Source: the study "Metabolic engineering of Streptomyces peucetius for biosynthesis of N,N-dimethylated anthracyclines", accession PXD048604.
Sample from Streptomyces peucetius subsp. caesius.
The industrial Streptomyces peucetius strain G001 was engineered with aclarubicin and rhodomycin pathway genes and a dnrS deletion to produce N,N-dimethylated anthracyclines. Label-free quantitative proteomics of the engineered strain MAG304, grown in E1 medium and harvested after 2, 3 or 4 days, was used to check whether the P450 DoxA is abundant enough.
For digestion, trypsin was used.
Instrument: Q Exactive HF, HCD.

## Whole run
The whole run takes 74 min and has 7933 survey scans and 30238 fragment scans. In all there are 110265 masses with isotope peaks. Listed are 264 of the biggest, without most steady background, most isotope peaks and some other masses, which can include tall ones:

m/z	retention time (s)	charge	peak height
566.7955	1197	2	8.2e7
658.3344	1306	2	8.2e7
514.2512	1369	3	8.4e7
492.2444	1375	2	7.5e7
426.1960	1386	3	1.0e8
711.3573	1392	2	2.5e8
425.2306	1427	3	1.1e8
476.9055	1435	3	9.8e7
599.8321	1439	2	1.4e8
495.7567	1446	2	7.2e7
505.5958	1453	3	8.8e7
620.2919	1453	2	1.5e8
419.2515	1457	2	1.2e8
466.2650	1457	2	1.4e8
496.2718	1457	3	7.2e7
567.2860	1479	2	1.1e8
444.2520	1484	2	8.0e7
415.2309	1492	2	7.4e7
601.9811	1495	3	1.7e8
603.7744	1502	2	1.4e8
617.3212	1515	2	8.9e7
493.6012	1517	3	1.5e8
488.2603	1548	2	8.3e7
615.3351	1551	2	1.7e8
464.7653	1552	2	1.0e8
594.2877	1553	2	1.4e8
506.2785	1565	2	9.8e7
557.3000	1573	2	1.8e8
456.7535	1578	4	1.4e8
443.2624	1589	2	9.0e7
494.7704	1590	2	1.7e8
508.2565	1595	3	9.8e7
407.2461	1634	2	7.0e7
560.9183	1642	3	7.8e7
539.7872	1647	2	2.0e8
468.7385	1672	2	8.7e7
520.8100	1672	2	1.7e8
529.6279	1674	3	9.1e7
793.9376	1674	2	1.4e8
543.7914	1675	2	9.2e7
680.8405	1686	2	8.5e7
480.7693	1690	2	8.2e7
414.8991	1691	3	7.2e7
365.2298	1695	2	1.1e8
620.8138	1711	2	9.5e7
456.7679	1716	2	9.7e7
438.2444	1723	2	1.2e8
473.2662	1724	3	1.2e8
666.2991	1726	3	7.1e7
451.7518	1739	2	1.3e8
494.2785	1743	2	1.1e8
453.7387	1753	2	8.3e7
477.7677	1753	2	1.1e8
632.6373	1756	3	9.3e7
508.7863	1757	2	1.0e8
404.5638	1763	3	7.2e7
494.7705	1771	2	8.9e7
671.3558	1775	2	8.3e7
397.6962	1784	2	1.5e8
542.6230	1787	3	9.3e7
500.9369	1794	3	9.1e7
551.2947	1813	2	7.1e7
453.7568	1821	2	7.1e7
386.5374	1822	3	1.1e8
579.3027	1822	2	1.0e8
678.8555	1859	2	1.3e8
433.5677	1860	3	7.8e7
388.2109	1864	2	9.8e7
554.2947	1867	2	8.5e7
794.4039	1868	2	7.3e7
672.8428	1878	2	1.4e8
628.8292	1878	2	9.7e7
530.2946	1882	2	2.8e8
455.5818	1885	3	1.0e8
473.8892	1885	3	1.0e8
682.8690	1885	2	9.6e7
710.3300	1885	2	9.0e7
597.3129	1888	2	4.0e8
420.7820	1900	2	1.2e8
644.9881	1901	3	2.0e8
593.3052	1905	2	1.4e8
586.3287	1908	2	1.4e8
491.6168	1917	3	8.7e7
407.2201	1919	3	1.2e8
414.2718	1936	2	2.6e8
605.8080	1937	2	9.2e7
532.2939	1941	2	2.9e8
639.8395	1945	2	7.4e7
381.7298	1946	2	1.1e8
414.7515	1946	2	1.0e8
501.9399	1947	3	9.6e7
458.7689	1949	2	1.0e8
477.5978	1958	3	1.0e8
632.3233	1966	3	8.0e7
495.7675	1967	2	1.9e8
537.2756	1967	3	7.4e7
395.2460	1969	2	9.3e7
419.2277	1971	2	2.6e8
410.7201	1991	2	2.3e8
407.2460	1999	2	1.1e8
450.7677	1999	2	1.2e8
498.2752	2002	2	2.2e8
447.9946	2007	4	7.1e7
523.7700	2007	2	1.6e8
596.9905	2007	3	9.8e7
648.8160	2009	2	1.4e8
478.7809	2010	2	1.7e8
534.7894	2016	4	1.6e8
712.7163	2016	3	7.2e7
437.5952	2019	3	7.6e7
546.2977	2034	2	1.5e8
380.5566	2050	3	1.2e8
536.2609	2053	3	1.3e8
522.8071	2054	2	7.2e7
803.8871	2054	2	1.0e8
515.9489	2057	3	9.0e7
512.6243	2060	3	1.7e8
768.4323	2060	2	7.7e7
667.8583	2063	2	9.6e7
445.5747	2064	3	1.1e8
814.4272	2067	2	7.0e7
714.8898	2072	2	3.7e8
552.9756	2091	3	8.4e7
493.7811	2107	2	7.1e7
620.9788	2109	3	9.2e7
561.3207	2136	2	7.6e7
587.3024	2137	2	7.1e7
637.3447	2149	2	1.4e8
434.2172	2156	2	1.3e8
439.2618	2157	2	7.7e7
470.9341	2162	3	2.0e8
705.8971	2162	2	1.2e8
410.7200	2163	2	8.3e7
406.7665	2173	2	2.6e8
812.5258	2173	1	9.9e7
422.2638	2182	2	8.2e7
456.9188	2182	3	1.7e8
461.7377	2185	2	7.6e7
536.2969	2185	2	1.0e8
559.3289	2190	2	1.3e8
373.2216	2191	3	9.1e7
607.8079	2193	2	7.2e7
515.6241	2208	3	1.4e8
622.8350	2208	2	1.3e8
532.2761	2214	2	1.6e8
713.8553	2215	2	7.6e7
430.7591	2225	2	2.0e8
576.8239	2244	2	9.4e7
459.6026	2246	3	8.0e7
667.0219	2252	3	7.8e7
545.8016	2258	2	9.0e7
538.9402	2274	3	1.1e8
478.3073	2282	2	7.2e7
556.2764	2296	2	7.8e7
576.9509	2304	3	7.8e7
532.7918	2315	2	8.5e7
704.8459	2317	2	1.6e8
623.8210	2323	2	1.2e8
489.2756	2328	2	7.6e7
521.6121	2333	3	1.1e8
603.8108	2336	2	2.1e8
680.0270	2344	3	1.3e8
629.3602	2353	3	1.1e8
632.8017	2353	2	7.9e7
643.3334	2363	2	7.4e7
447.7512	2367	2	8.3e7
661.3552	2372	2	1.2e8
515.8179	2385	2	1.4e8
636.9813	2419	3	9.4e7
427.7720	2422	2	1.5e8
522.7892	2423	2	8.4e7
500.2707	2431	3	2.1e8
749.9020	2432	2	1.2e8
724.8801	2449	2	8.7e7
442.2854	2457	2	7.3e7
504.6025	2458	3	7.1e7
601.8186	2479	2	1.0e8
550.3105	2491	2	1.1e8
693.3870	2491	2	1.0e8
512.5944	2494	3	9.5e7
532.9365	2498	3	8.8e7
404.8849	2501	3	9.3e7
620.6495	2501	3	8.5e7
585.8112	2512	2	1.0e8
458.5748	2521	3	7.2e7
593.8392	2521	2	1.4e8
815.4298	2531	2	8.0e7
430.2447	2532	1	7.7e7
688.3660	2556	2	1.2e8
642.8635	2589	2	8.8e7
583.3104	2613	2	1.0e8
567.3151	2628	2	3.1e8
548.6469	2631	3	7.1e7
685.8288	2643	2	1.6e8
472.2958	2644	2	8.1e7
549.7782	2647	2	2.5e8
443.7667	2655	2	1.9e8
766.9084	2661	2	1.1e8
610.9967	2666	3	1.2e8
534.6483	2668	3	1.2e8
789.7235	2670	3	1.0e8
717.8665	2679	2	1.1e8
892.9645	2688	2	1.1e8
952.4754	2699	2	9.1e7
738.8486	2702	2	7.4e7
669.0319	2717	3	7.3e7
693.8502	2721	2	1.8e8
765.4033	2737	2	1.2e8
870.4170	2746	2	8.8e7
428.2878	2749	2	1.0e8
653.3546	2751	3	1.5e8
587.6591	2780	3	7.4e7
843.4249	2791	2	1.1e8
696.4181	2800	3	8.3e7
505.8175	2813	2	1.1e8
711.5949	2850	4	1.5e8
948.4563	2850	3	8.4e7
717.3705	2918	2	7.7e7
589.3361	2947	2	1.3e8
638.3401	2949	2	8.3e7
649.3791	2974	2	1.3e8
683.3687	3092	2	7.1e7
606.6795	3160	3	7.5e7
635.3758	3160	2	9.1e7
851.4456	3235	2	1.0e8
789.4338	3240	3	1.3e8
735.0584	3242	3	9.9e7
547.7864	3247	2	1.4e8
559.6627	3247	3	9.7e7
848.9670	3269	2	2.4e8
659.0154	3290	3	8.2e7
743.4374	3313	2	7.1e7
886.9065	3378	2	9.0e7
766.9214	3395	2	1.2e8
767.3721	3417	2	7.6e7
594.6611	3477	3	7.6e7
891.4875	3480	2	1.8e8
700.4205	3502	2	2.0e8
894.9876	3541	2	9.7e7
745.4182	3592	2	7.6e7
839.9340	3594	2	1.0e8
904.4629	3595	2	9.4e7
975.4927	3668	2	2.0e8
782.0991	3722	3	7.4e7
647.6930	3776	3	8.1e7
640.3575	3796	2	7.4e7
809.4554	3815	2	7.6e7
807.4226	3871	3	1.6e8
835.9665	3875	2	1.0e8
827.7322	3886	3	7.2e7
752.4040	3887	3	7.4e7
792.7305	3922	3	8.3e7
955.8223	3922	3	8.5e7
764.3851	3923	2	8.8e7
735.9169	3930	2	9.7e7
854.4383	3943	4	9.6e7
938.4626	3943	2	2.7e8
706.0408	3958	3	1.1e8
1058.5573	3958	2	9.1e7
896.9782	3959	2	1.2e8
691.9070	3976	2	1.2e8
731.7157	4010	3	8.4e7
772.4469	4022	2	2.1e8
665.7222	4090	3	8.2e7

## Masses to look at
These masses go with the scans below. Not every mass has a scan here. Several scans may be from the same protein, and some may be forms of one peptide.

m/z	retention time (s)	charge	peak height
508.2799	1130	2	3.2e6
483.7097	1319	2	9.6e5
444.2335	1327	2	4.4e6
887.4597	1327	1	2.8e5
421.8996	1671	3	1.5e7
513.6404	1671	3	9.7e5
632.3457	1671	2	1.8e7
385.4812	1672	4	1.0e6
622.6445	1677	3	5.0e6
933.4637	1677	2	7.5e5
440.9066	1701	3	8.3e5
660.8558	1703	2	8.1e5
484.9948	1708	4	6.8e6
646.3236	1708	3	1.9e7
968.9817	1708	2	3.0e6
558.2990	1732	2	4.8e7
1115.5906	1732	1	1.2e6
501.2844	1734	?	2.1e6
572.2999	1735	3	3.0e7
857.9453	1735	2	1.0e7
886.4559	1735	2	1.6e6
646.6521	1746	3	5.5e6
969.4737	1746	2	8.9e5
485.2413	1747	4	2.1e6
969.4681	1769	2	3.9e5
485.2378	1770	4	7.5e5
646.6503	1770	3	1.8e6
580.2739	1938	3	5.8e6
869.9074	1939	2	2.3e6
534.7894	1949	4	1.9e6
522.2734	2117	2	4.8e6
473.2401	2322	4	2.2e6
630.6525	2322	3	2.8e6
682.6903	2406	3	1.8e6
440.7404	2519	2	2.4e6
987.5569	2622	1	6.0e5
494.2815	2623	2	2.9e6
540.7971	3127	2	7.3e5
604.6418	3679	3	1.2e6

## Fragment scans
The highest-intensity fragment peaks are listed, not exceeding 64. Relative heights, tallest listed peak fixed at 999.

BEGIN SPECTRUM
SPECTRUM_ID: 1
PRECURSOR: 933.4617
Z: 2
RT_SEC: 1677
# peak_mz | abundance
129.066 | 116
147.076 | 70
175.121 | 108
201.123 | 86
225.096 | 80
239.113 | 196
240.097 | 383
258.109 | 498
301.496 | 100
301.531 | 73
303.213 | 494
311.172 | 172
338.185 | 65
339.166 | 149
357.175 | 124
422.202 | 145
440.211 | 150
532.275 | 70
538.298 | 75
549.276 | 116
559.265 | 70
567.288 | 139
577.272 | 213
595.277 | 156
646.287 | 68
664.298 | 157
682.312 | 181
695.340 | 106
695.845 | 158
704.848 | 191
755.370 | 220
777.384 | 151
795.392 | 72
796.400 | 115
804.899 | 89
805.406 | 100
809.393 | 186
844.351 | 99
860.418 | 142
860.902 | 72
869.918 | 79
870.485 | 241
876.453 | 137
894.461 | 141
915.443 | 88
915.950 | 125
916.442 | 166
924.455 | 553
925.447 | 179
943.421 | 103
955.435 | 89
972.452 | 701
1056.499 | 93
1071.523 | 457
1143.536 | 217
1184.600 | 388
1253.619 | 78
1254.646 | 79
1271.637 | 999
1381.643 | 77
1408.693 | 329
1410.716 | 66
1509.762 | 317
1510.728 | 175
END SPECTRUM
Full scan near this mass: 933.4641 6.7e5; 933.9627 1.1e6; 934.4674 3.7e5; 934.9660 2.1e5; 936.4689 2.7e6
Ion assignments:
ion	m/z
y(10)	1271.64
y(7)	972.45
precursor-H2O(2+)	924.46
b(2)	258.11
y(2)	303.21
y(8)	1071.52
y(9)	1184.60
b(2)-H2O	240.10
y(11)	1408.69
y(12)	1509.76
y(12)(2+)	755.37
b(5)-H2O	577.27
int TH	239.11
y(11)(2+)	704.85
y(6)	809.39
b(6)	682.31
y(11)-H2O(2+)	695.85
b(6)-H2O	664.30
b(5)	595.28
b(7)-H2O	777.38
b(4)-H2O	440.21
b(3)-H2O	339.17
b(14)(2+)	860.42
b(8)	894.46
a(5)	567.29
b(8)-H2O	876.45
b(3)	357.18
y(13)-NH3(2+)	796.40
y(5)	695.34
y(13)(2+) 13C	805.41
y(7)-NH3	955.44
y(13)(2+)	804.90
int VT	201.12
int HS	225.10
y(10)-H2O	1253.62
b(7)	795.39
y(4)	532.28
Call: EQVTHSLVYNYNDRK (prob. 99%)
From: Large ribosomal subunit protein bL20 (rplT, A0ABY6I2H7)

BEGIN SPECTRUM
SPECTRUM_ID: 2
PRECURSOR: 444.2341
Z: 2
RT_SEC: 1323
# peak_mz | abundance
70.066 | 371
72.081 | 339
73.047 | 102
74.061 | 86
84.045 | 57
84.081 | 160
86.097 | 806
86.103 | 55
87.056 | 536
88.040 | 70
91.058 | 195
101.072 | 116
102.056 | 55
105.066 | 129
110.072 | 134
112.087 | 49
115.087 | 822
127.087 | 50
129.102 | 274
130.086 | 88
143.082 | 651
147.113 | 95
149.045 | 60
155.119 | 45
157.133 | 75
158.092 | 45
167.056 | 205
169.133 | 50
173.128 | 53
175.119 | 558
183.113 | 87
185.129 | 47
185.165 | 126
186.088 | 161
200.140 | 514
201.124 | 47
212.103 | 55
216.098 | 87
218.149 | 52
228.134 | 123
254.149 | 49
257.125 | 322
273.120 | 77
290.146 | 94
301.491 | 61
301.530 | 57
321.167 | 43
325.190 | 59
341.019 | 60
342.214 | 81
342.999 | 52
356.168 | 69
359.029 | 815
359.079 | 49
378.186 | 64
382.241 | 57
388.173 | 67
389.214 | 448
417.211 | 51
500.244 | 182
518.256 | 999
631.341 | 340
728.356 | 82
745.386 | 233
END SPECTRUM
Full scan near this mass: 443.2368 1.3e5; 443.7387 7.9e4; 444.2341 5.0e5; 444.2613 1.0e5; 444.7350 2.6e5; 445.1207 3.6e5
Ion assignments:
ion	m/z
y(4)	518.26
a(2)	115.09
L/I immonium	86.10
b(2)	143.08
y(1)	175.12
N immonium	87.06
int NI-CO	200.14
y(3)	389.21
y(5)	631.34
V immonium	72.08
b(3)	257.13
y(6)	745.39
y(4)-H2O	500.24
int AN	186.09
int NI	228.13
y(2)	290.15
y(6)-NH3	728.36
y(2)-NH3	273.12
D immonium	88.04
E-H2O immonium	84.05
E immonium	102.06
R-NH3 immonium	112.09
y(1)-NH3	158.09
Call: AANIEVDR (prob. 99%)
From: Large ribosomal subunit protein bL20 (rplT, A0ABY6I2H7)

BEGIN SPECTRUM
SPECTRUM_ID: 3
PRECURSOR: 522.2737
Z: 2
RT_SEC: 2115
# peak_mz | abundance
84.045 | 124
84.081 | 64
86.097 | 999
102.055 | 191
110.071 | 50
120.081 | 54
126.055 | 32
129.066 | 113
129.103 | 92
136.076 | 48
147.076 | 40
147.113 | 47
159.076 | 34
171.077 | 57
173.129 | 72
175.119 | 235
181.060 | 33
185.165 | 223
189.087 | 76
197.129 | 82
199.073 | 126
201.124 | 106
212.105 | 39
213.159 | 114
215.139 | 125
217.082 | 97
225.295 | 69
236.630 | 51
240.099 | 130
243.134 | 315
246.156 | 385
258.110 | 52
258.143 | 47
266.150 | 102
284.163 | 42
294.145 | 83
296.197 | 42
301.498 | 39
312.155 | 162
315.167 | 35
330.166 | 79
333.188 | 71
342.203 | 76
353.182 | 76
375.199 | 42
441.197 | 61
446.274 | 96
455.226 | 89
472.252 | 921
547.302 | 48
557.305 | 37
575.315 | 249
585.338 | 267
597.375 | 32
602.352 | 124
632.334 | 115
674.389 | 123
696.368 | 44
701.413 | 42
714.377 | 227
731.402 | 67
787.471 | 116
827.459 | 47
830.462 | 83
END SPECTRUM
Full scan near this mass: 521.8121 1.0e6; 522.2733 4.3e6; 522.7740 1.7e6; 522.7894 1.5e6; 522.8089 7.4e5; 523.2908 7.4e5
Ion assignments:
ion	m/z
L/I immonium	86.10
y(4)	472.25
y(2)	246.16
int LE	243.13
y(5)	585.34
y(1)	175.12
y(6)	714.38
a(1)	102.06
b(3)-H2O	312.16
b(2)-H2O	199.07
int LE-CO	215.14
E-H2O immonium	84.05
int SL	201.12
b(2)	217.08
y(4)-NH3	455.23
b(3)	330.17
a(2)	189.09
int SL-CO	173.13
b(4)-H2O	441.20
y(4)(2+)	236.63
y(7)	827.46
y(6)-H2O	696.37
y(5)-H2O(2+)	284.16
y(3)	375.20
Call: ESLEIPEAR (prob. 99%)
From: Arginine deiminase (arcA, A0ABY6IDI8)

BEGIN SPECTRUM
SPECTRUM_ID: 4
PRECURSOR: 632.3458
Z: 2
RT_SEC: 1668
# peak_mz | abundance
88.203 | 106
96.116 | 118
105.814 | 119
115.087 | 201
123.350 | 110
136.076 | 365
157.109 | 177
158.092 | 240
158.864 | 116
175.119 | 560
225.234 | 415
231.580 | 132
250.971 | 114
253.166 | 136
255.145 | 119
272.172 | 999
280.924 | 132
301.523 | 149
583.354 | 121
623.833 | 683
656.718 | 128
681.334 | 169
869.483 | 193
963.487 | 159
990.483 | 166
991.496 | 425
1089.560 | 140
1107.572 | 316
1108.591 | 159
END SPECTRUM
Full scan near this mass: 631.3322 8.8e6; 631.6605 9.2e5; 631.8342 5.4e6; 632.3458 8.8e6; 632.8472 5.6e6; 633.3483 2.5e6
Ion assignments:
ion	m/z
precursor-NH3(2+)	623.83
y(1)	175.12
Y immonium	136.08
y(10)	1107.57
y(1)-NH3	158.09
b(8)	869.48
y(1)-H2O	157.11
y(6)	681.33
b(10)	1089.56
b(5)	583.35
Call: RAILEQASGYR (prob. 90%)
From: Large ribosomal subunit protein bL20 (rplT, A0ABY6I2H7)

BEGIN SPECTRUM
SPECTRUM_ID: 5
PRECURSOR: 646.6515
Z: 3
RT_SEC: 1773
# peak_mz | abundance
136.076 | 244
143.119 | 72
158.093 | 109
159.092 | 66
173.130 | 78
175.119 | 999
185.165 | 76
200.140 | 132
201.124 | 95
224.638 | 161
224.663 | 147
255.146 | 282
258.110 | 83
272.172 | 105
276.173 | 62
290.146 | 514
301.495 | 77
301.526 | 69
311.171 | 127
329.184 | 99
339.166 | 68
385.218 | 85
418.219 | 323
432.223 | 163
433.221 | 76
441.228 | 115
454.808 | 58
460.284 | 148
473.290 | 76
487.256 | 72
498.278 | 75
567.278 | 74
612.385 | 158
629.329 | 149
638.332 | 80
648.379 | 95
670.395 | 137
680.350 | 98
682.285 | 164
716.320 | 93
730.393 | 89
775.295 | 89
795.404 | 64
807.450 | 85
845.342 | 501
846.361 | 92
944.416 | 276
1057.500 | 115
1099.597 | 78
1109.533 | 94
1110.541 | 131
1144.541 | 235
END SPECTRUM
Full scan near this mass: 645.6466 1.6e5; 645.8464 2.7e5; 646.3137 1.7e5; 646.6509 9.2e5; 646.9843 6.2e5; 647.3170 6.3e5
Ion assignments:
ion	m/z
y(1)	175.12
y(2)	290.15
y(6)	845.34
y(7)	944.42
Y immonium	136.08
y(9)	1144.54
y(5)	682.29
b(8)-H2O(2+)	432.22
b(2)	200.14
b(3)-H2O	311.17
b(8)(2+)	441.23
y(8)	1057.50
y(1)-NH3	158.09
b(3)	329.18
int VT	201.12
int EQ	258.11
int VT-CO	173.13
Call: AKEQVTHSLVYNYN(+0.98)DR (prob. 98%)
From: Large ribosomal subunit protein bL20 (rplT, A0ABY6I2H7)

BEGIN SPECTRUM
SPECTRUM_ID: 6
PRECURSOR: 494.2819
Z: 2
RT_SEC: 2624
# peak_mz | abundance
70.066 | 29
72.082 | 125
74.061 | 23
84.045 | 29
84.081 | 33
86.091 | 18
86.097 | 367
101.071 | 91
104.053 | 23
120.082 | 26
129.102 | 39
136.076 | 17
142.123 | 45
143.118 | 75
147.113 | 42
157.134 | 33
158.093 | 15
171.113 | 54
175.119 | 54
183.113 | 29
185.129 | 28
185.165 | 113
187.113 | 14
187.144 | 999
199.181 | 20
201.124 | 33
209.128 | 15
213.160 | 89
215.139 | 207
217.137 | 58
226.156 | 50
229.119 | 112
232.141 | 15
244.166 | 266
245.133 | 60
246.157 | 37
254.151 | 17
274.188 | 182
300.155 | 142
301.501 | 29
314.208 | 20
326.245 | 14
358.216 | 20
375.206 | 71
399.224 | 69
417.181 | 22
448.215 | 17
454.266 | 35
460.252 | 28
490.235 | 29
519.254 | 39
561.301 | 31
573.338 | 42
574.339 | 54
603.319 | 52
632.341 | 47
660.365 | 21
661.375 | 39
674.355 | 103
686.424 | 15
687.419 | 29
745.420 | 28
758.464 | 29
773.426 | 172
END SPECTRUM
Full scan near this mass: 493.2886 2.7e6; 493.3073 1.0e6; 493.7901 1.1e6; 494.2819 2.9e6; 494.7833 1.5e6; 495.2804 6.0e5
Ion assignments:
ion	m/z
a(2)	187.14
L/I immonium	86.10
y(2)	244.17
b(2)	215.14
y(7)	773.43
V immonium	72.08
int IV-CO	185.17
y(6)	674.36
int IV	213.16
int VA-CO	143.12
y(3)	375.21
int VALD	399.22
int VA	171.11
y(5)	603.32
y(2)-H2O	226.16
y(1)	147.11
y(1)-H2O	129.10
K-NH3 immonium	84.08
int AL-CO	157.13
P immonium	70.07
y(4)	490.24
int AL	185.13
a(1)	74.06
M immonium	104.05
b(3)	314.21
Call: TIVALDMPK (prob. 99%)
From: Arginine deiminase (arcA, A0ABY6IDI8)
Probable second peptide in the scan: LDALIADVR, charge 2, m/z 493.29; its peaks: y(1) 175.12, b(2) 229.12, y(2) 274.19, b(3) 300.16, y(4) 460.25, y(5) 573.34, y(6) 686.42

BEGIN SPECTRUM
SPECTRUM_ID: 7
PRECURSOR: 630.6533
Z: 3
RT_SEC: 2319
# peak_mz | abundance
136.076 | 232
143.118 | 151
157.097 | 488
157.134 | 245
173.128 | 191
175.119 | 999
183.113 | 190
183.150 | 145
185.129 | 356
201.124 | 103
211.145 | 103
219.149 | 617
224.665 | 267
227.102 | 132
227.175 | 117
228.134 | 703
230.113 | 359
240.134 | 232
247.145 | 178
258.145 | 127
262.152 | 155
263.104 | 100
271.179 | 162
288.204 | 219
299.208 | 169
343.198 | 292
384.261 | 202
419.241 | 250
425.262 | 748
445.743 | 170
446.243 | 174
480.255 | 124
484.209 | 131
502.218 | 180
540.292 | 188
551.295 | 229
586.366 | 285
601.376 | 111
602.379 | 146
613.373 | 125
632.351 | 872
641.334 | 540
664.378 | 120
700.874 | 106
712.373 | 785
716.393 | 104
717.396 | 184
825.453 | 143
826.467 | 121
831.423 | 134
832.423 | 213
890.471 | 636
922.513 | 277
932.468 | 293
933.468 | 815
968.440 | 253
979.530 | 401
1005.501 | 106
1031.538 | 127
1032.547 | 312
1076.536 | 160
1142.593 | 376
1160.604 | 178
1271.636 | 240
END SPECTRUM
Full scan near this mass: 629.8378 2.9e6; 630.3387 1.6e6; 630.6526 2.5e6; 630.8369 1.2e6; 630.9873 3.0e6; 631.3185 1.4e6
Ion assignments:
ion	m/z
y(1)	175.12
y(6)	712.37
y(3)	425.26
a(2)	219.15
y(5)	641.33
y(9)	979.53
y(10)	1142.59
y(8)	922.51
b(8)	968.44
y(11)	1271.64
Y immonium	136.08
y(2)	288.20
y(4)	540.29
int DEKE	502.22
b(2)	247.15
y(2)-NH3	271.18
y(7)	825.45
Call: VFDEKEYGPLATDHLR (prob. 99%)
From: Arginine deiminase (arcA, A0ABY6IDI8)

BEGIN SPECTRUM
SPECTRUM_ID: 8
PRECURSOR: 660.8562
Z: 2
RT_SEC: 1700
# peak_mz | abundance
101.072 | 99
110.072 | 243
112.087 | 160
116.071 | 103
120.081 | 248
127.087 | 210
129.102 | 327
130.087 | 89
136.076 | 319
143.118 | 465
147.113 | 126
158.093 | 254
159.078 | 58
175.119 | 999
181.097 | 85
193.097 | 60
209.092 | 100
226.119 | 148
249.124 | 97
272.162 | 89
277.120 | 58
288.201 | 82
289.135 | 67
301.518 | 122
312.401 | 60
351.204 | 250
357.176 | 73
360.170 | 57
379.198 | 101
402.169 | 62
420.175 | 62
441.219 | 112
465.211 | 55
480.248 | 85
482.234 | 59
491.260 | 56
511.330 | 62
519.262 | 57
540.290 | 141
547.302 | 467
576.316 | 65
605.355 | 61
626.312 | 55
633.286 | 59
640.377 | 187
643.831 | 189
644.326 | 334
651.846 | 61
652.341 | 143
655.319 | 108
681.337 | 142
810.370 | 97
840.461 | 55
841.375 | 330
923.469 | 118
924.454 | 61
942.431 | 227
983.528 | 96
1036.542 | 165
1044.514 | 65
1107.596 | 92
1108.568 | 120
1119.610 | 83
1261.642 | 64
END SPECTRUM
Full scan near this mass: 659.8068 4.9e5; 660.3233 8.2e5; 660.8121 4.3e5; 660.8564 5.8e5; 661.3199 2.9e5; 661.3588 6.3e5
Against scan 4, this peptide measures about 57.02 Da heavier. The peaks in common include scan 4's y(1), y(6) and y(10). Shifted by that mass: scan 4's b(5) to 640.38.
Ion assignments:
ion	m/z
y(1)	175.12
Y immonium	136.08
y(1)-NH3	158.09
b(5)	640.38
y(9)	1036.54
R-NH3 immonium	112.09
precursor-NH3(2+)	652.34
y(6)	681.34
y(8)	923.47
Q immonium	101.07
y(7)	810.37
b(9)	983.53
y(10)	1107.60
b(4)	511.33
precursor-H2O(2+)	651.85
y(4)	482.23
y(4)-NH3	465.21
Call: (+57.02)-RAILEQASGYR (prob. 85%)
From: Large ribosomal subunit protein bL20 (rplT, A0ABY6I2H7)

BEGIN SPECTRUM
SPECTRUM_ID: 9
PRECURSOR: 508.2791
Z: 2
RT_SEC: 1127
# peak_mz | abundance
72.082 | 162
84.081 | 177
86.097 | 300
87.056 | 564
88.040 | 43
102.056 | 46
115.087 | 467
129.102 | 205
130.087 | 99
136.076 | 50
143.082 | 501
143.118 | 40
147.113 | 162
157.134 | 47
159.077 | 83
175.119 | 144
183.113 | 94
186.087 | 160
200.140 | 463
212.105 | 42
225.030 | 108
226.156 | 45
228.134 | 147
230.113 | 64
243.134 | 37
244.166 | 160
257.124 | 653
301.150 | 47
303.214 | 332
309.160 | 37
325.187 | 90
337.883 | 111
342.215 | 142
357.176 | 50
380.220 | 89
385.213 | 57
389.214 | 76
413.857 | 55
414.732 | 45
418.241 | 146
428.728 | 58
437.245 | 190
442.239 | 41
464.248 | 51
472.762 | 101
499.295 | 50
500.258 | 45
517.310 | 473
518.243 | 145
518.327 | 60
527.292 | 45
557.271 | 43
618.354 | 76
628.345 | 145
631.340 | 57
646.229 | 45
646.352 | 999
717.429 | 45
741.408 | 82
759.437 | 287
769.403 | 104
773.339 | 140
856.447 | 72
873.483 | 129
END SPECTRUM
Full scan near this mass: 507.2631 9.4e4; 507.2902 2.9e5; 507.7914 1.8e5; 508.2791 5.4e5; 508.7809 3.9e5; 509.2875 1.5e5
Relative to scan 2, the neutral mass is about 128.09 Da heavier. Recurring here: scan 2's b(2) and b(3). Moved by the same mass: scan 2's y(1) to 303.21 (y(2) here), y(2) to 418.24 (y(3) here), y(3) to 517.31 (y(4) here), y(4) to 646.35 (y(5) here), y(5) to 759.44 (y(6) here).
Ion assignments:
ion	m/z
y(5)	646.35
b(3)	257.12
N immonium	87.06
b(2)	143.08
y(4)	517.31
a(2)	115.09
int NI-CO	200.14
y(2)	303.21
L/I immonium	86.10
y(6)	759.44
y(1)-H2O	129.10
y(7)(2+)	437.25
K-NH3 immonium	84.08
y(1)	147.11
V immonium	72.08
int AN	186.09
int NI	228.13
y(3)	418.24
y(5)-H2O	628.35
y(7)	873.48
y(8)(2+)	472.76
y(1)-NH3	130.09
y(6)(2+)	380.22
y(7)-NH3	856.45
y(7)-NH3(2+)	428.73
y(8)-NH3(2+)	464.25
int NIE	357.18
y(4)-H2O	499.30
E immonium	102.06
D immonium	88.04
int IE	243.13
Call: AANIEVDRK (prob. 99%)
From: Large ribosomal subunit protein bL20 (rplT, A0ABY6I2H7)

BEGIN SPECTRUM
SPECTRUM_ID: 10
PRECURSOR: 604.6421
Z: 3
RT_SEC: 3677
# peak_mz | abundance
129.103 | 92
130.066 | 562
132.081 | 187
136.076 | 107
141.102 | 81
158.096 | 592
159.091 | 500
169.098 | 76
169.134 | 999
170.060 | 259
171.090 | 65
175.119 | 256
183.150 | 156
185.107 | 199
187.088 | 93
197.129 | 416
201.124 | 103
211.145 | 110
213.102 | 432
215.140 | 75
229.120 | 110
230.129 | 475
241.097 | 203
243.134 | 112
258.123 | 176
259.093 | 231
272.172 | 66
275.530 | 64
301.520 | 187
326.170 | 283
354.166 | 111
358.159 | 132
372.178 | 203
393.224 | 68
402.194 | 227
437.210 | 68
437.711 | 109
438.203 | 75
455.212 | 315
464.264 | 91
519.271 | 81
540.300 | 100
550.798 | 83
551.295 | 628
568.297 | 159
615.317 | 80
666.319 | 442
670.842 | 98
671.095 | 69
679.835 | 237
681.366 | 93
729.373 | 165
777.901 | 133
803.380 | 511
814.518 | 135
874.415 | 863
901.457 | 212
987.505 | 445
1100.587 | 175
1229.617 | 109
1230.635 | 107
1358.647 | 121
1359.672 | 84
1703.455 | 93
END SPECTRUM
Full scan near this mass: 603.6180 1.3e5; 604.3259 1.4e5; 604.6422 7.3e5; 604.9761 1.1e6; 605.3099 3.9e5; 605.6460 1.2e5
Ion assignments:
ion	m/z
int PV-CO	169.13
y(8)	874.42
y(5)	551.30
y(7)	803.38
W immonium	159.09
a(2)	230.13
y(9)	987.51
y(6)	666.32
int PV	197.13
int PVEE	455.21
int PVE	326.17
y(1)	175.12
y(12)(2+)	679.84
int EE	259.09
y(7)(2+)	402.19
int EEL	372.18
b(2)	258.12
y(10)	1100.59
y(13)(2+)	729.37
int PVEEL	568.30
y(14)(2+)	777.90
int VEE	358.16
int EL	243.13
int EEL-H2O	354.17
int VE	229.12
y(8)(2+)	437.71
y(11)	1229.62
int VE-CO	201.12
y(12)-H2O(2+)	670.84
y(4)	464.26
y(10)(2+)	550.80
int AP-CO	141.10
y(11)(2+)	615.32
int AP	169.10
int EL-CO	215.14
y(3)	393.22
Call: WAPVEELLAHDSAFAR (prob. 99%)

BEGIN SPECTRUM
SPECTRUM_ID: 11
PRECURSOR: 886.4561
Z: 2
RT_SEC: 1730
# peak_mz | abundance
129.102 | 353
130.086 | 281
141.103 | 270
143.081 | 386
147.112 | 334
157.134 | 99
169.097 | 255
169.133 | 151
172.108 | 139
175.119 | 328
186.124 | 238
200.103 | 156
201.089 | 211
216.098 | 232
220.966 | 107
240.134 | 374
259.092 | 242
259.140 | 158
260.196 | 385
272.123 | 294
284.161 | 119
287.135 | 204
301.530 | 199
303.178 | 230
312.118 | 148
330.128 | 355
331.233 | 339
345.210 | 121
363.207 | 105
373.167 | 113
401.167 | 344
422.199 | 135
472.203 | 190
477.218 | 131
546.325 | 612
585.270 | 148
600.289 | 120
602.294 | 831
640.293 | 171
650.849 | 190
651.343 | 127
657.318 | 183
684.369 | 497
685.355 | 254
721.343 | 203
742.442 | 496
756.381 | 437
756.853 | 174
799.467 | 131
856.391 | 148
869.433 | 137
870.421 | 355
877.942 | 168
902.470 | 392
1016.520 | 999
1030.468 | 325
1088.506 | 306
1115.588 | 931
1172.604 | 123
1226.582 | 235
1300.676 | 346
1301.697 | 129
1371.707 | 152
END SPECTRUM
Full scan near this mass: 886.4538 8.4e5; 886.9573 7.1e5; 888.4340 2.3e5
Ion assignments:
ion	m/z
y(9)	1016.52
y(10)	1115.59
y(5)	546.33
y(7)	742.44
b(7)	756.38
y(8)	902.47
b(2)	143.08
y(2)	260.20
int AEE	330.13
b(8)	870.42
y(1)-H2O	129.10
b(4)	401.17
y(3)	331.23
y(1)	147.11
b(9)	1030.47
b(3)	272.12
y(1)-NH3	130.09
int EE	259.09
b(11)	1226.58
int SQ	216.10
int SQA	287.14
b(13)(2+)	721.34
y(11)(2+)	650.85
b(5)	472.20
b(6)	657.32
b(14)(2+)	756.85
b(6)-NH3	640.29
precursor-NH3(2+)	877.94
int QA	200.10
int AEE-H2O	312.12
int QA-CO	172.11
int PVS	284.16
Call: AAEEAK(+57.02)VNC(+57.02)PVSQALK (prob. 75%)
From: OsmC family protein (OGH68_29345, A0ABY6IDU7), if the peptide is right

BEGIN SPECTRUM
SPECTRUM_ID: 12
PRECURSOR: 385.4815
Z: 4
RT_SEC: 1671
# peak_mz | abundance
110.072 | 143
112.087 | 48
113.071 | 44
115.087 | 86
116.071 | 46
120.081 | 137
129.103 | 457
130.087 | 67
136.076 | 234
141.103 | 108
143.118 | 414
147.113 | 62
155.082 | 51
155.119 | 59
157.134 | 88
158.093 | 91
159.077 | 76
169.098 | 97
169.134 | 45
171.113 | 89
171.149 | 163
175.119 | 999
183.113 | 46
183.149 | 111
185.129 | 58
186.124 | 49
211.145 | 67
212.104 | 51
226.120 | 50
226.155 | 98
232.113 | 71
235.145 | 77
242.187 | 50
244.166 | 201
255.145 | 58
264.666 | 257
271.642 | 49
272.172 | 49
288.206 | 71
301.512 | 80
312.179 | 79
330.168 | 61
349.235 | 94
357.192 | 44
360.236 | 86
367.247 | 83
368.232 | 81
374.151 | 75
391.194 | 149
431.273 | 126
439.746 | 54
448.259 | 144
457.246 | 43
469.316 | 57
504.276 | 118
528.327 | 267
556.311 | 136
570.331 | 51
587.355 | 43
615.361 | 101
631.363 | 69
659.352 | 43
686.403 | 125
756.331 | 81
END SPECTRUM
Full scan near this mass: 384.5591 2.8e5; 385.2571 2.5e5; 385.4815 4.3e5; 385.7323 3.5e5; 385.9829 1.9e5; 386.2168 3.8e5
Ion assignments:
ion	m/z
y(1)	175.12
a(2)	143.12
y(5)	528.33
y(5)(2+)	264.67
y(4)	431.27
y(7)	686.40
y(6)	615.36
y(1)-NH3	158.09
b(2)	171.11
y(3)	360.24
int PAG	226.12
R-NH3 immonium	112.09
Call: AVLKADAALASPAGKR (prob. 90%)

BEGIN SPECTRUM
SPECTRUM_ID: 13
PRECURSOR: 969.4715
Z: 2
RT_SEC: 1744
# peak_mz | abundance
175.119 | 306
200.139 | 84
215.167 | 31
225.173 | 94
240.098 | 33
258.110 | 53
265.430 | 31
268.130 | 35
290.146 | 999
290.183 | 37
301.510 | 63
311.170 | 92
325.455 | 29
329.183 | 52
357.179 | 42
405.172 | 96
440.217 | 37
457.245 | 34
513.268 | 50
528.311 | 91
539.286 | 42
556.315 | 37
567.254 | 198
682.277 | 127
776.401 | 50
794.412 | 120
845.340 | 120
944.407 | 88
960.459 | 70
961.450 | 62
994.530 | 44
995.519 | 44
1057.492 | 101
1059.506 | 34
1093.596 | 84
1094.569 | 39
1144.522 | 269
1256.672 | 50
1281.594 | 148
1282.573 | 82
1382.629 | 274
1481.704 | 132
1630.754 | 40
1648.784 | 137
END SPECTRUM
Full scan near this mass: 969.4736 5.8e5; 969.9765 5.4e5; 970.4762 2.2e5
Same neutral mass as scan 5, in a different charge state and at about the same time. Shared peaks include scan 5's b(3), y(1), y(2), y(5), y(6), y(7), y(8) and y(9).
Ion assignments:
ion	m/z
y(2)	290.15
y(1)	175.12
y(11)	1382.63
y(9)	1144.52
y(10)	1281.59
b(14)	1648.78
y(12)	1481.70
y(5)	682.28
b(7)	794.41
y(6)	845.34
y(8)	1057.49
y(3)	405.17
b(3)-H2O	311.17
a(5)	528.31
y(7)	944.41
b(2)	200.14
b(10)	1093.60
precursor-H2O(2+)	960.46
int EQ	258.11
b(3)	329.18
b(7)-H2O	776.40
b(11)	1256.67
b(9)	994.53
b(5)-NH3	539.29
b(4)-NH3	440.22
b(5)	556.32
b(4)	457.25
int EQ-H2O	240.10
Call: AKEQVTHSLVYNYN(+0.98)DR (prob. 95%)
From: Large ribosomal subunit protein bL20 (rplT, A0ABY6I2H7)

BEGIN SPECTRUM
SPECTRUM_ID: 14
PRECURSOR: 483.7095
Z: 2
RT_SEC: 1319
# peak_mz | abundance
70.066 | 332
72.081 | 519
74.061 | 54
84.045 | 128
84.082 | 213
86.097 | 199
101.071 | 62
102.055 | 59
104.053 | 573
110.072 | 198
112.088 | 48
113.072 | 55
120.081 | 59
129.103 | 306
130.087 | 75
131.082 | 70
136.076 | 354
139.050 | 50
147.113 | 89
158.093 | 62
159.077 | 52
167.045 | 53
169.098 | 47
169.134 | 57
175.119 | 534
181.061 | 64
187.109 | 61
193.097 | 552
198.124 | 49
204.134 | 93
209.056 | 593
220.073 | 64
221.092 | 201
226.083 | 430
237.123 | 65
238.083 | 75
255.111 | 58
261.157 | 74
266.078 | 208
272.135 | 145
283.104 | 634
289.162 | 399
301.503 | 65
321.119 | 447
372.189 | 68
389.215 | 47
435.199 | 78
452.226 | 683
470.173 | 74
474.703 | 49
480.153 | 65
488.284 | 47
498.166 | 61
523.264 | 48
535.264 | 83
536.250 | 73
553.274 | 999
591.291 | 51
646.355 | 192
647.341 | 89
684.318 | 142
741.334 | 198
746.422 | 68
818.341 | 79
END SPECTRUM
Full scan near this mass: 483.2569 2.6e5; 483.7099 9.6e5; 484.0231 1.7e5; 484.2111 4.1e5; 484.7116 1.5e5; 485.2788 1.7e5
Ion assignments:
ion	m/z
y(4)	553.27
y(3)	452.23
b(3)	283.10
b(2)-NH3	209.06
M immonium	104.05
y(1)	175.12
b(2)	226.08
y(2)	289.16
Y immonium	136.08
b(3)-NH3	266.08
y(6)	741.33
y(2)-NH3	272.14
y(5)	684.32
a(1)	84.05
y(4)-H2O	535.26
y(3)-NH3	435.20
y(4)-NH3	536.25
Q immonium	101.07
y(1)-NH3	158.09
b(5)-NH3	498.17
a(3)	255.11
T immonium	74.06
precursor-H2O(2+)	474.70
R-NH3 immonium	112.09
Call: (-17.03)-QNGMTYNR (prob. 99%)
From: Large ribosomal subunit protein bL20 (rplT, A0ABY6I2H7)

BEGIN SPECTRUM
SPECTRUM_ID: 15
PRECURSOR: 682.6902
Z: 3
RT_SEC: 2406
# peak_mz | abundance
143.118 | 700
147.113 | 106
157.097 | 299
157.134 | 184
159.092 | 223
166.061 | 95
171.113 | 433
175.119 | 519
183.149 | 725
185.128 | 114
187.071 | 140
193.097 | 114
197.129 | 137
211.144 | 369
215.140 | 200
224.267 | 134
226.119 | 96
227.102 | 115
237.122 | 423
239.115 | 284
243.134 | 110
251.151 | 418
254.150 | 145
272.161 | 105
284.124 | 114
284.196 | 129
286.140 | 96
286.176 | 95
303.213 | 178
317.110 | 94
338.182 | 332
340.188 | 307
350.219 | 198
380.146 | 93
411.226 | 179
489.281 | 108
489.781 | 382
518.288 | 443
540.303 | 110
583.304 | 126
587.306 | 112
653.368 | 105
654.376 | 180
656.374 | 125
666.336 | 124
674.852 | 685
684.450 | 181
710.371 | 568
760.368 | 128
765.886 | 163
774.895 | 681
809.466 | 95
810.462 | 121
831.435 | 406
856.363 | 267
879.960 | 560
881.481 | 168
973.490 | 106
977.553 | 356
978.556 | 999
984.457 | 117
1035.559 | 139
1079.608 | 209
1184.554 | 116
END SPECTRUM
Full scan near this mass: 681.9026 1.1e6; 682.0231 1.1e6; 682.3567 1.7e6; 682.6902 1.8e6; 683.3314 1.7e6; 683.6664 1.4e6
Ion assignments:
ion	m/z
y(12)(2+)	674.85
y(14)(2+)	774.90
y(13)(2+)	710.37
y(16)(2+)	879.96
y(1)	175.12
y(9)(2+)	518.29
y(15)(2+)	831.44
int EPL	340.19
b(2)	157.10
int PLEA	411.23
y(14)-H2O(2+)	765.89
y(12)-NH3(2+)	666.34
int GEP	284.12
b(3)	286.14
int AIT	286.18
Call: VGEPLEAPTDQYAGAITRR at M+2 (prob. 90%)

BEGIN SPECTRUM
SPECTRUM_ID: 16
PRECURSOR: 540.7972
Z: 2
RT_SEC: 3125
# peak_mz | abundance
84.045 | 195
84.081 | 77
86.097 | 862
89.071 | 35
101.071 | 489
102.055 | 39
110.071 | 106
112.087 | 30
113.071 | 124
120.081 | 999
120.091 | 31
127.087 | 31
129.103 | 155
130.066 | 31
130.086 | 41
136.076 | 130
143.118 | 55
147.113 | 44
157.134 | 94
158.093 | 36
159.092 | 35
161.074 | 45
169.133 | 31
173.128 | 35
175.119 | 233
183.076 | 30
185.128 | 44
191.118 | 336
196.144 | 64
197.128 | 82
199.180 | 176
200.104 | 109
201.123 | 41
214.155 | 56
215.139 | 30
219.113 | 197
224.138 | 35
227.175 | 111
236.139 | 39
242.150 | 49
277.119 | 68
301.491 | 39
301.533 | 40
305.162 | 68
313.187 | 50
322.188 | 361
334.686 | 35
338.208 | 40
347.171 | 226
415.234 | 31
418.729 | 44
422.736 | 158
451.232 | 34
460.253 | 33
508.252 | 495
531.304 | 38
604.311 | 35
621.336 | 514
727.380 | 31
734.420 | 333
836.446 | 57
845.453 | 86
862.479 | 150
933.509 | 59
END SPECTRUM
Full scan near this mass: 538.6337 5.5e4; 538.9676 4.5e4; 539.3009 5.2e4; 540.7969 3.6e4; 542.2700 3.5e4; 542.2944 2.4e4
Ion assignments:
ion	m/z
F immonium	120.08
L/I immonium	86.10
y(5)	621.34
y(4)	508.25
Q immonium	101.07
y(2)	322.19
a(2)	191.12
y(6)	734.42
y(1)	175.12
b(3)	347.17
b(2)	219.11
E-H2O immonium	84.05
int LL-CO	199.18
y(7)-H2O(2+)	422.74
y(7)	862.48
int LL	227.18
int AQ	200.10
y(7)-NH3	845.45
int EF	277.12
y(2)-NH3	305.16
y(8)	933.51
int QL-CO	214.16
int AQL	313.19
int QL	242.15
E immonium	102.06
y(1)-NH3	158.09
y(5)-NH3	604.31
y(3)	451.23
b(4)	460.25
R-NH3 immonium	112.09
Call: FAQLLGEFR (prob. 99%)

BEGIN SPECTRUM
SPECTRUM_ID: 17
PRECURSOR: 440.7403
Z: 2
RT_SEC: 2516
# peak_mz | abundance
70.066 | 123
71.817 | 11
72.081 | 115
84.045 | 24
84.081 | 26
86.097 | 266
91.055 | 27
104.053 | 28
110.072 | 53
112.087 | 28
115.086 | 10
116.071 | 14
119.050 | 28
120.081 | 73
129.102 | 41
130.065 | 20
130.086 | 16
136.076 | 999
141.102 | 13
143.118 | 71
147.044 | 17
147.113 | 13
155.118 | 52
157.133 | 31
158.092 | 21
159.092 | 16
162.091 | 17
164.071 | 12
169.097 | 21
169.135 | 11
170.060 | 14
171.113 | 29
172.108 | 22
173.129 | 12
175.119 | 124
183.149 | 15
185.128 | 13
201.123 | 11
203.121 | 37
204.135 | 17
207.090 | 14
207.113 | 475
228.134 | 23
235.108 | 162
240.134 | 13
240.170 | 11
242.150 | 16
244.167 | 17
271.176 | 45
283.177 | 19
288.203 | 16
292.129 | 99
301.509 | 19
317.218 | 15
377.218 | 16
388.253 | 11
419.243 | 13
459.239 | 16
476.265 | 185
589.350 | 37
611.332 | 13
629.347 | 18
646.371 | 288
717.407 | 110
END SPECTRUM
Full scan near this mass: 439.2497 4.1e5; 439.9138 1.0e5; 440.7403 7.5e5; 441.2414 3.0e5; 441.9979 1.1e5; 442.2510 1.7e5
Ion assignments:
ion	m/z
Y immonium	136.08
a(2)	207.11
y(6)	646.37
L/I immonium	86.10
y(4)	476.27
b(2)	235.11
y(1)	175.12
y(7)	717.41
b(3)	292.13
int GL-CO	143.12
y(2)-NH3	271.18
y(5)	589.35
int GL	171.11
M immonium	104.05
R-NH3 immonium	112.09
int GLG	228.13
y(1)-NH3	158.09
y(6)-NH3	629.35
y(4)-NH3	459.24
y(2)	288.20
int AGL	242.15
y(3)	419.24
Call: YAGLGMLR (prob. 99%)
From: Arginine deiminase (arcA, A0ABY6IDI8)

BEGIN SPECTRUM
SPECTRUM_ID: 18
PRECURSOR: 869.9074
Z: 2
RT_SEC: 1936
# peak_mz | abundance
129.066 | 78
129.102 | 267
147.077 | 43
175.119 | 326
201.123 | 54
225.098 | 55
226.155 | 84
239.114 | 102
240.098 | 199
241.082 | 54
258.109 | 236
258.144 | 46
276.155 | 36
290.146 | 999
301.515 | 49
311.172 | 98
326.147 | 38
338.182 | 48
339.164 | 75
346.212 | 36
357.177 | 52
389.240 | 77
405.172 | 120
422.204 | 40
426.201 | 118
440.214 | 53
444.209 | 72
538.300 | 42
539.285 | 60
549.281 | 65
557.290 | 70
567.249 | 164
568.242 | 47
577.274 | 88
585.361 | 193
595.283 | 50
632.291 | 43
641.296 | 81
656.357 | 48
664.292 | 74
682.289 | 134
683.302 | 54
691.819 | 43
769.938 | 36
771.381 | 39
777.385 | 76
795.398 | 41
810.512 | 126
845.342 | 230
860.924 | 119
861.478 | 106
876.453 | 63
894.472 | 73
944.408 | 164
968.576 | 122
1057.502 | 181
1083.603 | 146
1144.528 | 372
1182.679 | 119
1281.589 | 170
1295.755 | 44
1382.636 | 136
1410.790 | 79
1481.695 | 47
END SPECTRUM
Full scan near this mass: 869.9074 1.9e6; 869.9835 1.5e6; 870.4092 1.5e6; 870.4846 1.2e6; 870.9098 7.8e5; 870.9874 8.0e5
Relative to scan 13, this peptide measures about 199.13 Da lighter. Shared peaks include that scan's y(5), y(6), y(7), y(8), y(9), y(10), y(11) and y(12). Shifted by that mass: that scan's b(4) to 258.11 (b(2) here), b(5) to 357.18 (b(3) here), b(7) to 595.28 (b(5) here), b(9) to 795.40 (b(7) here), b(10) to 894.47 (b(8) here).
Ion assignments:
ion	m/z
y(2)	290.15
y(9)	1144.53
y(1)	175.12
b(2)	258.11
y(6)	845.34
b(2)-H2O	240.10
y(8)	1057.50
y(10)	1281.59
y(7)	944.41
y(11)	1382.64
y(5)	682.29
y(3)	405.17
int TH	239.11
b(5)-H2O	577.27
y(10)(2+)	641.30
b(7)-H2O	777.39
b(3)-H2O	339.16
b(8)	894.47
b(8)-H2O	876.45
int HS	225.10
y(11)-NH3(2+)	683.30
int VT	201.12
b(2)-NH3	241.08
b(4)-H2O	440.21
b(3)	357.18
b(5)	595.28
int VTH	338.18
y(12)	1481.70
y(4)	568.24
y(10)-H2O(2+)	632.29
y(11)(2+)	691.82
b(7)	795.40
int THS	326.15
Call: EQVTHSLVYNYN(+0.98)DR (prob. 98%)
From: Large ribosomal subunit protein bL20 (rplT, A0ABY6I2H7)

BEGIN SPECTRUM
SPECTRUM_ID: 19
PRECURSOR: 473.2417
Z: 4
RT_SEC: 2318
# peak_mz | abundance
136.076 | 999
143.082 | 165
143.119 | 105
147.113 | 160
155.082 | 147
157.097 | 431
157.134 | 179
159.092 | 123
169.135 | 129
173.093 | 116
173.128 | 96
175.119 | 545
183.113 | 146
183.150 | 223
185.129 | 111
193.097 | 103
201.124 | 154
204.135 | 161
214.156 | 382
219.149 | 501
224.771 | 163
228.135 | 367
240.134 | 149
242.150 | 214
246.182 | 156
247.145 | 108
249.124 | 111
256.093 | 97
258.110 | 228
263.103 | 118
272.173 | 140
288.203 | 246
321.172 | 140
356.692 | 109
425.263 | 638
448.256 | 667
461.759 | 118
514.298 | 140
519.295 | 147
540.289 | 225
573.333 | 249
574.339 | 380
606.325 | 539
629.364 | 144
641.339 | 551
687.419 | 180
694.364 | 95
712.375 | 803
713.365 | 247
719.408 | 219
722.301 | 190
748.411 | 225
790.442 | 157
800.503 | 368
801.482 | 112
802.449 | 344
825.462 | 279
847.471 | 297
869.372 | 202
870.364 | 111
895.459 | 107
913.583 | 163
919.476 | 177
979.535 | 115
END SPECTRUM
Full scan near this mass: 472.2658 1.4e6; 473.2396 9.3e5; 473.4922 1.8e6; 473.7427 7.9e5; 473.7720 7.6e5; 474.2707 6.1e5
The same neutral mass as scan 7, in a different charge state and at about the same time. Recurring here: scan 7's y(1), y(2), y(3), y(4), y(5), y(6), y(7) and y(9).
Ion assignments:
ion	m/z
Y immonium	136.08
y(6)	712.38
y(3)	425.26
y(5)	641.34
y(1)	175.12
a(2)	219.15
y(7)	825.46
y(2)	288.20
y(4)	540.29
y(5)(2+)	321.17
y(8)(2+)	461.76
y(9)	979.54
y(6)(2+)	356.69
b(2)	247.15
y(6)-H2O	694.36
Call: VFDEKEYGPLATDHLR (prob. 99%)
From: Arginine deiminase (arcA, A0ABY6IDI8)

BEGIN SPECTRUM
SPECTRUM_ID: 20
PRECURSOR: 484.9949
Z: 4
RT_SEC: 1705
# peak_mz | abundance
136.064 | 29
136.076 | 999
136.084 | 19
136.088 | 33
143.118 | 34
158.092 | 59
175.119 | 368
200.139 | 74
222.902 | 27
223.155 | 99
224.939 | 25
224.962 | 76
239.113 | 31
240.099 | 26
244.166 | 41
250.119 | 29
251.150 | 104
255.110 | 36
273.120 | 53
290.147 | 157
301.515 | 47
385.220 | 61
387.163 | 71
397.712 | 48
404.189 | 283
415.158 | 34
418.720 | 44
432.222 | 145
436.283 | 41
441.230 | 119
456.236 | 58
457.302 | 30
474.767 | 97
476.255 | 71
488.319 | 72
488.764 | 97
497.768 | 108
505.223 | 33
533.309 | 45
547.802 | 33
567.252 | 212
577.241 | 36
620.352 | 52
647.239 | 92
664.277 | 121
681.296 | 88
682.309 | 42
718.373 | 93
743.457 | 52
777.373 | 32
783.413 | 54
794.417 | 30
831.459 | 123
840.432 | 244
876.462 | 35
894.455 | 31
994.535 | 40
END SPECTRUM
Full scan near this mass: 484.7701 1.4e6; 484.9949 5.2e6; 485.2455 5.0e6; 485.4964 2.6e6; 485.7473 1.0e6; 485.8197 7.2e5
Against scan 13, this peptide measures about 0.98 Da lighter. The peaks in common include scan 13's b(2), b(7), b(9), y(1) and y(2). Moved by the same mass: that scan's y(3) to 404.19, y(5) to 681.30.
Ion assignments:
ion	m/z
Y immonium	136.08
y(1)	175.12
y(3)	404.19
y(4)	567.25
y(2)	290.15
b(8)-H2O(2+)	432.22
y(5)-NH3	664.28
b(8)(2+)	441.23
b(9)(2+)	497.77
b(9)-H2O(2+)	488.76
y(5)	681.30
b(2)	200.14
y(3)-NH3	387.16
y(1)-NH3	158.09
y(2)-NH3	273.12
b(7)(2+)	397.71
b(9)	994.54
int TH	239.11
b(7)	794.42
Call: AKEQVTHSLVYNYNDR (prob. 99%)
From: Large ribosomal subunit protein bL20 (rplT, A0ABY6I2H7)

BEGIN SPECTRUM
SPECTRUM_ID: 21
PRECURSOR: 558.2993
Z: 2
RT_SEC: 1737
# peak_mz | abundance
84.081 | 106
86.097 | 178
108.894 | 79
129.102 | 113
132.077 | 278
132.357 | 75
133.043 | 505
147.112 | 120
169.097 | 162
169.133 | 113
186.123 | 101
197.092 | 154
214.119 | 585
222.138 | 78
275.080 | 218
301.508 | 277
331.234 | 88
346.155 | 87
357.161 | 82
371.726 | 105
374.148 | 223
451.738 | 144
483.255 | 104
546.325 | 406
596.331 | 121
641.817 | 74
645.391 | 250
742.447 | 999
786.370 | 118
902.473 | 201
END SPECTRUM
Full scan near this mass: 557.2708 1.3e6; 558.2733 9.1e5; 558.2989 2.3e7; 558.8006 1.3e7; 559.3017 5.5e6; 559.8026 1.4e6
Ion assignments:
ion	m/z
y(7)	742.45
b(2)	214.12
C(cam) immonium	133.04
y(5)	546.33
y(6)	645.39
b(3)	374.15
int NC(+57.02)	275.08
y(8)	902.47
L/I immonium	86.10
b(2)-NH3	197.09
y(8)(2+)	451.74
y(1)	147.11
y(1)-H2O	129.10
K-NH3 immonium	84.08
y(7)(2+)	371.73
int PVSQA	483.26
a(2)	186.12
y(3)	331.23
a(3)	346.16
int C(+57.02)PV	357.16
Call: VNC(+57.02)PVSQALK (prob. 99%)
From: OsmC family protein (OGH68_29345, A0ABY6IDU7)

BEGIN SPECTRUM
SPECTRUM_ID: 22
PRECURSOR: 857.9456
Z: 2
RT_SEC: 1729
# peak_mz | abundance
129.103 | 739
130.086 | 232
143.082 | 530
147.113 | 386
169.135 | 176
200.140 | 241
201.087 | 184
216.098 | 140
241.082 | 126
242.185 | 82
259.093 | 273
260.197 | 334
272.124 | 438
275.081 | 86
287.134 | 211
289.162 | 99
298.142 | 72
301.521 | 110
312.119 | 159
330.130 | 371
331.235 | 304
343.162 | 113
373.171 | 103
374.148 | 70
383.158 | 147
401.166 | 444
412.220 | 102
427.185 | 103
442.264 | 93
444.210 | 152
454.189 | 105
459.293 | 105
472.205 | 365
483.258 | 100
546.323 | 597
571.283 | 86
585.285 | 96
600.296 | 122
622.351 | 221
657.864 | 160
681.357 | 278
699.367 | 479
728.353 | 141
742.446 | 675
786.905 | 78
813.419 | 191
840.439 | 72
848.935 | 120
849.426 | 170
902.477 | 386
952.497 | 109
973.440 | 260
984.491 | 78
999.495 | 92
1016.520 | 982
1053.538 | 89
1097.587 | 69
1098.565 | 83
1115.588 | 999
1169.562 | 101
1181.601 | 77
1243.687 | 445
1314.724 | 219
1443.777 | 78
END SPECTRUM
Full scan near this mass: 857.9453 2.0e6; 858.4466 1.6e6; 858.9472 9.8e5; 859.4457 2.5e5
Compared with scan 21, the neutral mass is about 599.29 Da heavier. The peaks in common include scan 21's y(1), y(3), y(5), y(7) and y(8). Shifted by that mass: scan 21's b(2) to 813.42 (b(8) here), b(3) to 973.44 (b(9) here).
Ion assignments:
ion	m/z
y(10)	1115.59
y(9)	1016.52
y(1)-H2O	129.10
y(7)	742.45
y(5)	546.32
b(2)	143.08
b(7)	699.37
y(11)	1243.69
b(4)	401.17
b(3)	272.12
y(1)	147.11
y(8)	902.48
int AEE	330.13
b(5)	472.21
y(2)	260.20
y(3)	331.24
b(7)-H2O	681.36
int EE	259.09
b(9)	973.44
int AK	200.14
y(1)-NH3	130.09
y(11)(2+)	622.35
y(12)	1314.72
int SQA	287.13
b(8)	813.42
int AE	201.09
precursor-NH3(2+)	849.43
y(12)(2+)	657.86
int AEE-H2O	312.12
a(5)	444.21
b(4)-H2O	383.16
b(14)(2+)	728.35
int SQ	216.10
int EE-H2O	241.08
b(6)	600.30
precursor-H2O(2+)	848.94
y(4)	459.29
b(5)-H2O	454.19
a(4)	373.17
int PVSQ	412.22
b(11)	1169.56
int PVSQA	483.26
b(11)(2+)	585.29
y(4)-NH3	442.26
y(9)-NH3	999.50
int NC(+57.02)	275.08
y(10)-NH3	1098.57
y(2)-H2O	242.19
y(14)(2+)	786.91
y(13)	1443.78
int VNC(+57.02)	374.15
y(10)-H2O	1097.59
Call: AAEEAKVNC(+57.02)PVSQALK (prob. 99%)
From: OsmC family protein (OGH68_29345, A0ABY6IDU7)

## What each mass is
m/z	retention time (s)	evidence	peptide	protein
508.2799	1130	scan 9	AANIEVDRK	rplT
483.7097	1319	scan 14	(-17.03)-QNGMTYNR	rplT
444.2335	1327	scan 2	AANIEVDR	rplT
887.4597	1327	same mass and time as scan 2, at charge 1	AANIEVDR	rplT
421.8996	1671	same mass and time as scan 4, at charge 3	RAILEQASGYR	rplT
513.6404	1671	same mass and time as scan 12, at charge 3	AVLKADAALASPAGKR	-
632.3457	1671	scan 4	RAILEQASGYR	rplT
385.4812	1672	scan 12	AVLKADAALASPAGKR	-
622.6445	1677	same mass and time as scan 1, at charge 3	EQVTHSLVYNYNDRK	rplT
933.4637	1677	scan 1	EQVTHSLVYNYNDRK	rplT
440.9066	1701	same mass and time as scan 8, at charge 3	(+57.02)-RAILEQASGYR	rplT
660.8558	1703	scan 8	(+57.02)-RAILEQASGYR	rplT
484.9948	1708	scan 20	AKEQVTHSLVYNYNDR	rplT
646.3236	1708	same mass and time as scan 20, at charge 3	AKEQVTHSLVYNYNDR	rplT
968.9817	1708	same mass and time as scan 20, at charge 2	AKEQVTHSLVYNYNDR	rplT
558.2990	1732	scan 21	VNC(+57.02)PVSQALK	OsmC family protein (A0ABY6IDU7)
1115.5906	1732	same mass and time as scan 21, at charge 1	VNC(+57.02)PVSQALK	OsmC family protein (A0ABY6IDU7)
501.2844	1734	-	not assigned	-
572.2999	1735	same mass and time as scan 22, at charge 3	AAEEAKVNC(+57.02)PVSQALK	OsmC family protein (A0ABY6IDU7)
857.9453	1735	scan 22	AAEEAKVNC(+57.02)PVSQALK	OsmC family protein (A0ABY6IDU7)
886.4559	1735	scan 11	AAEEAK(+57.02)VNC(+57.02)PVSQALK (uncertain)	OsmC family protein (A0ABY6IDU7), if the peptide is right
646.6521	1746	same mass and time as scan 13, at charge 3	AKEQVTHSLVYNYN(+0.98)DR	rplT
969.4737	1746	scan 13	AKEQVTHSLVYNYN(+0.98)DR	rplT
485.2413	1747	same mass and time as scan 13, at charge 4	AKEQVTHSLVYNYN(+0.98)DR	rplT
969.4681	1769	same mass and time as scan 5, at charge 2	AKEQVTHSLVYNYN(+0.98)DR	rplT
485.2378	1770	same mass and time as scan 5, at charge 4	AKEQVTHSLVYNYN(+0.98)DR	rplT
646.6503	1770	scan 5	AKEQVTHSLVYNYN(+0.98)DR	rplT
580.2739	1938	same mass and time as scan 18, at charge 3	EQVTHSLVYNYN(+0.98)DR	rplT
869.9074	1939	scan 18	EQVTHSLVYNYN(+0.98)DR	rplT
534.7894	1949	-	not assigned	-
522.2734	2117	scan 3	ESLEIPEAR	arcA
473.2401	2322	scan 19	VFDEKEYGPLATDHLR	arcA
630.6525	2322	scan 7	VFDEKEYGPLATDHLR	arcA
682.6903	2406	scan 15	VGEPLEAPTDQYAGAITRR at M+2	-
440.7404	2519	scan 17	YAGLGMLR	arcA
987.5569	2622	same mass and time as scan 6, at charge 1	TIVALDMPK	arcA
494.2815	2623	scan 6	TIVALDMPK	arcA
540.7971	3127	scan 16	FAQLLGEFR	-
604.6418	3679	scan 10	WAPVEELLAHDSAFAR	-

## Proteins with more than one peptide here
- Scans 1, 2, 4, 5, 8, 9, 13, 14, 18 and 20: 7 peptides of Large ribosomal subunit protein bL20 (rplT, A0ABY6I2H7). These scans cover residues 15-25, 35-51, 71-78 and 85-93 of its 127 residues.
- Scans 3, 6, 7, 17 and 19: 4 peptides of Arginine deiminase (arcA, A0ABY6IDI8). These scans cover residues 73-81, 88-103, 259-267 and 289-296 of its 410 residues.
- Scans 21 and 22: 2 peptides of OsmC family protein (OGH68_29345, A0ABY6IDU7). These scans cover residues 116-131 of its 142 residues. Scan 11 may belong here too.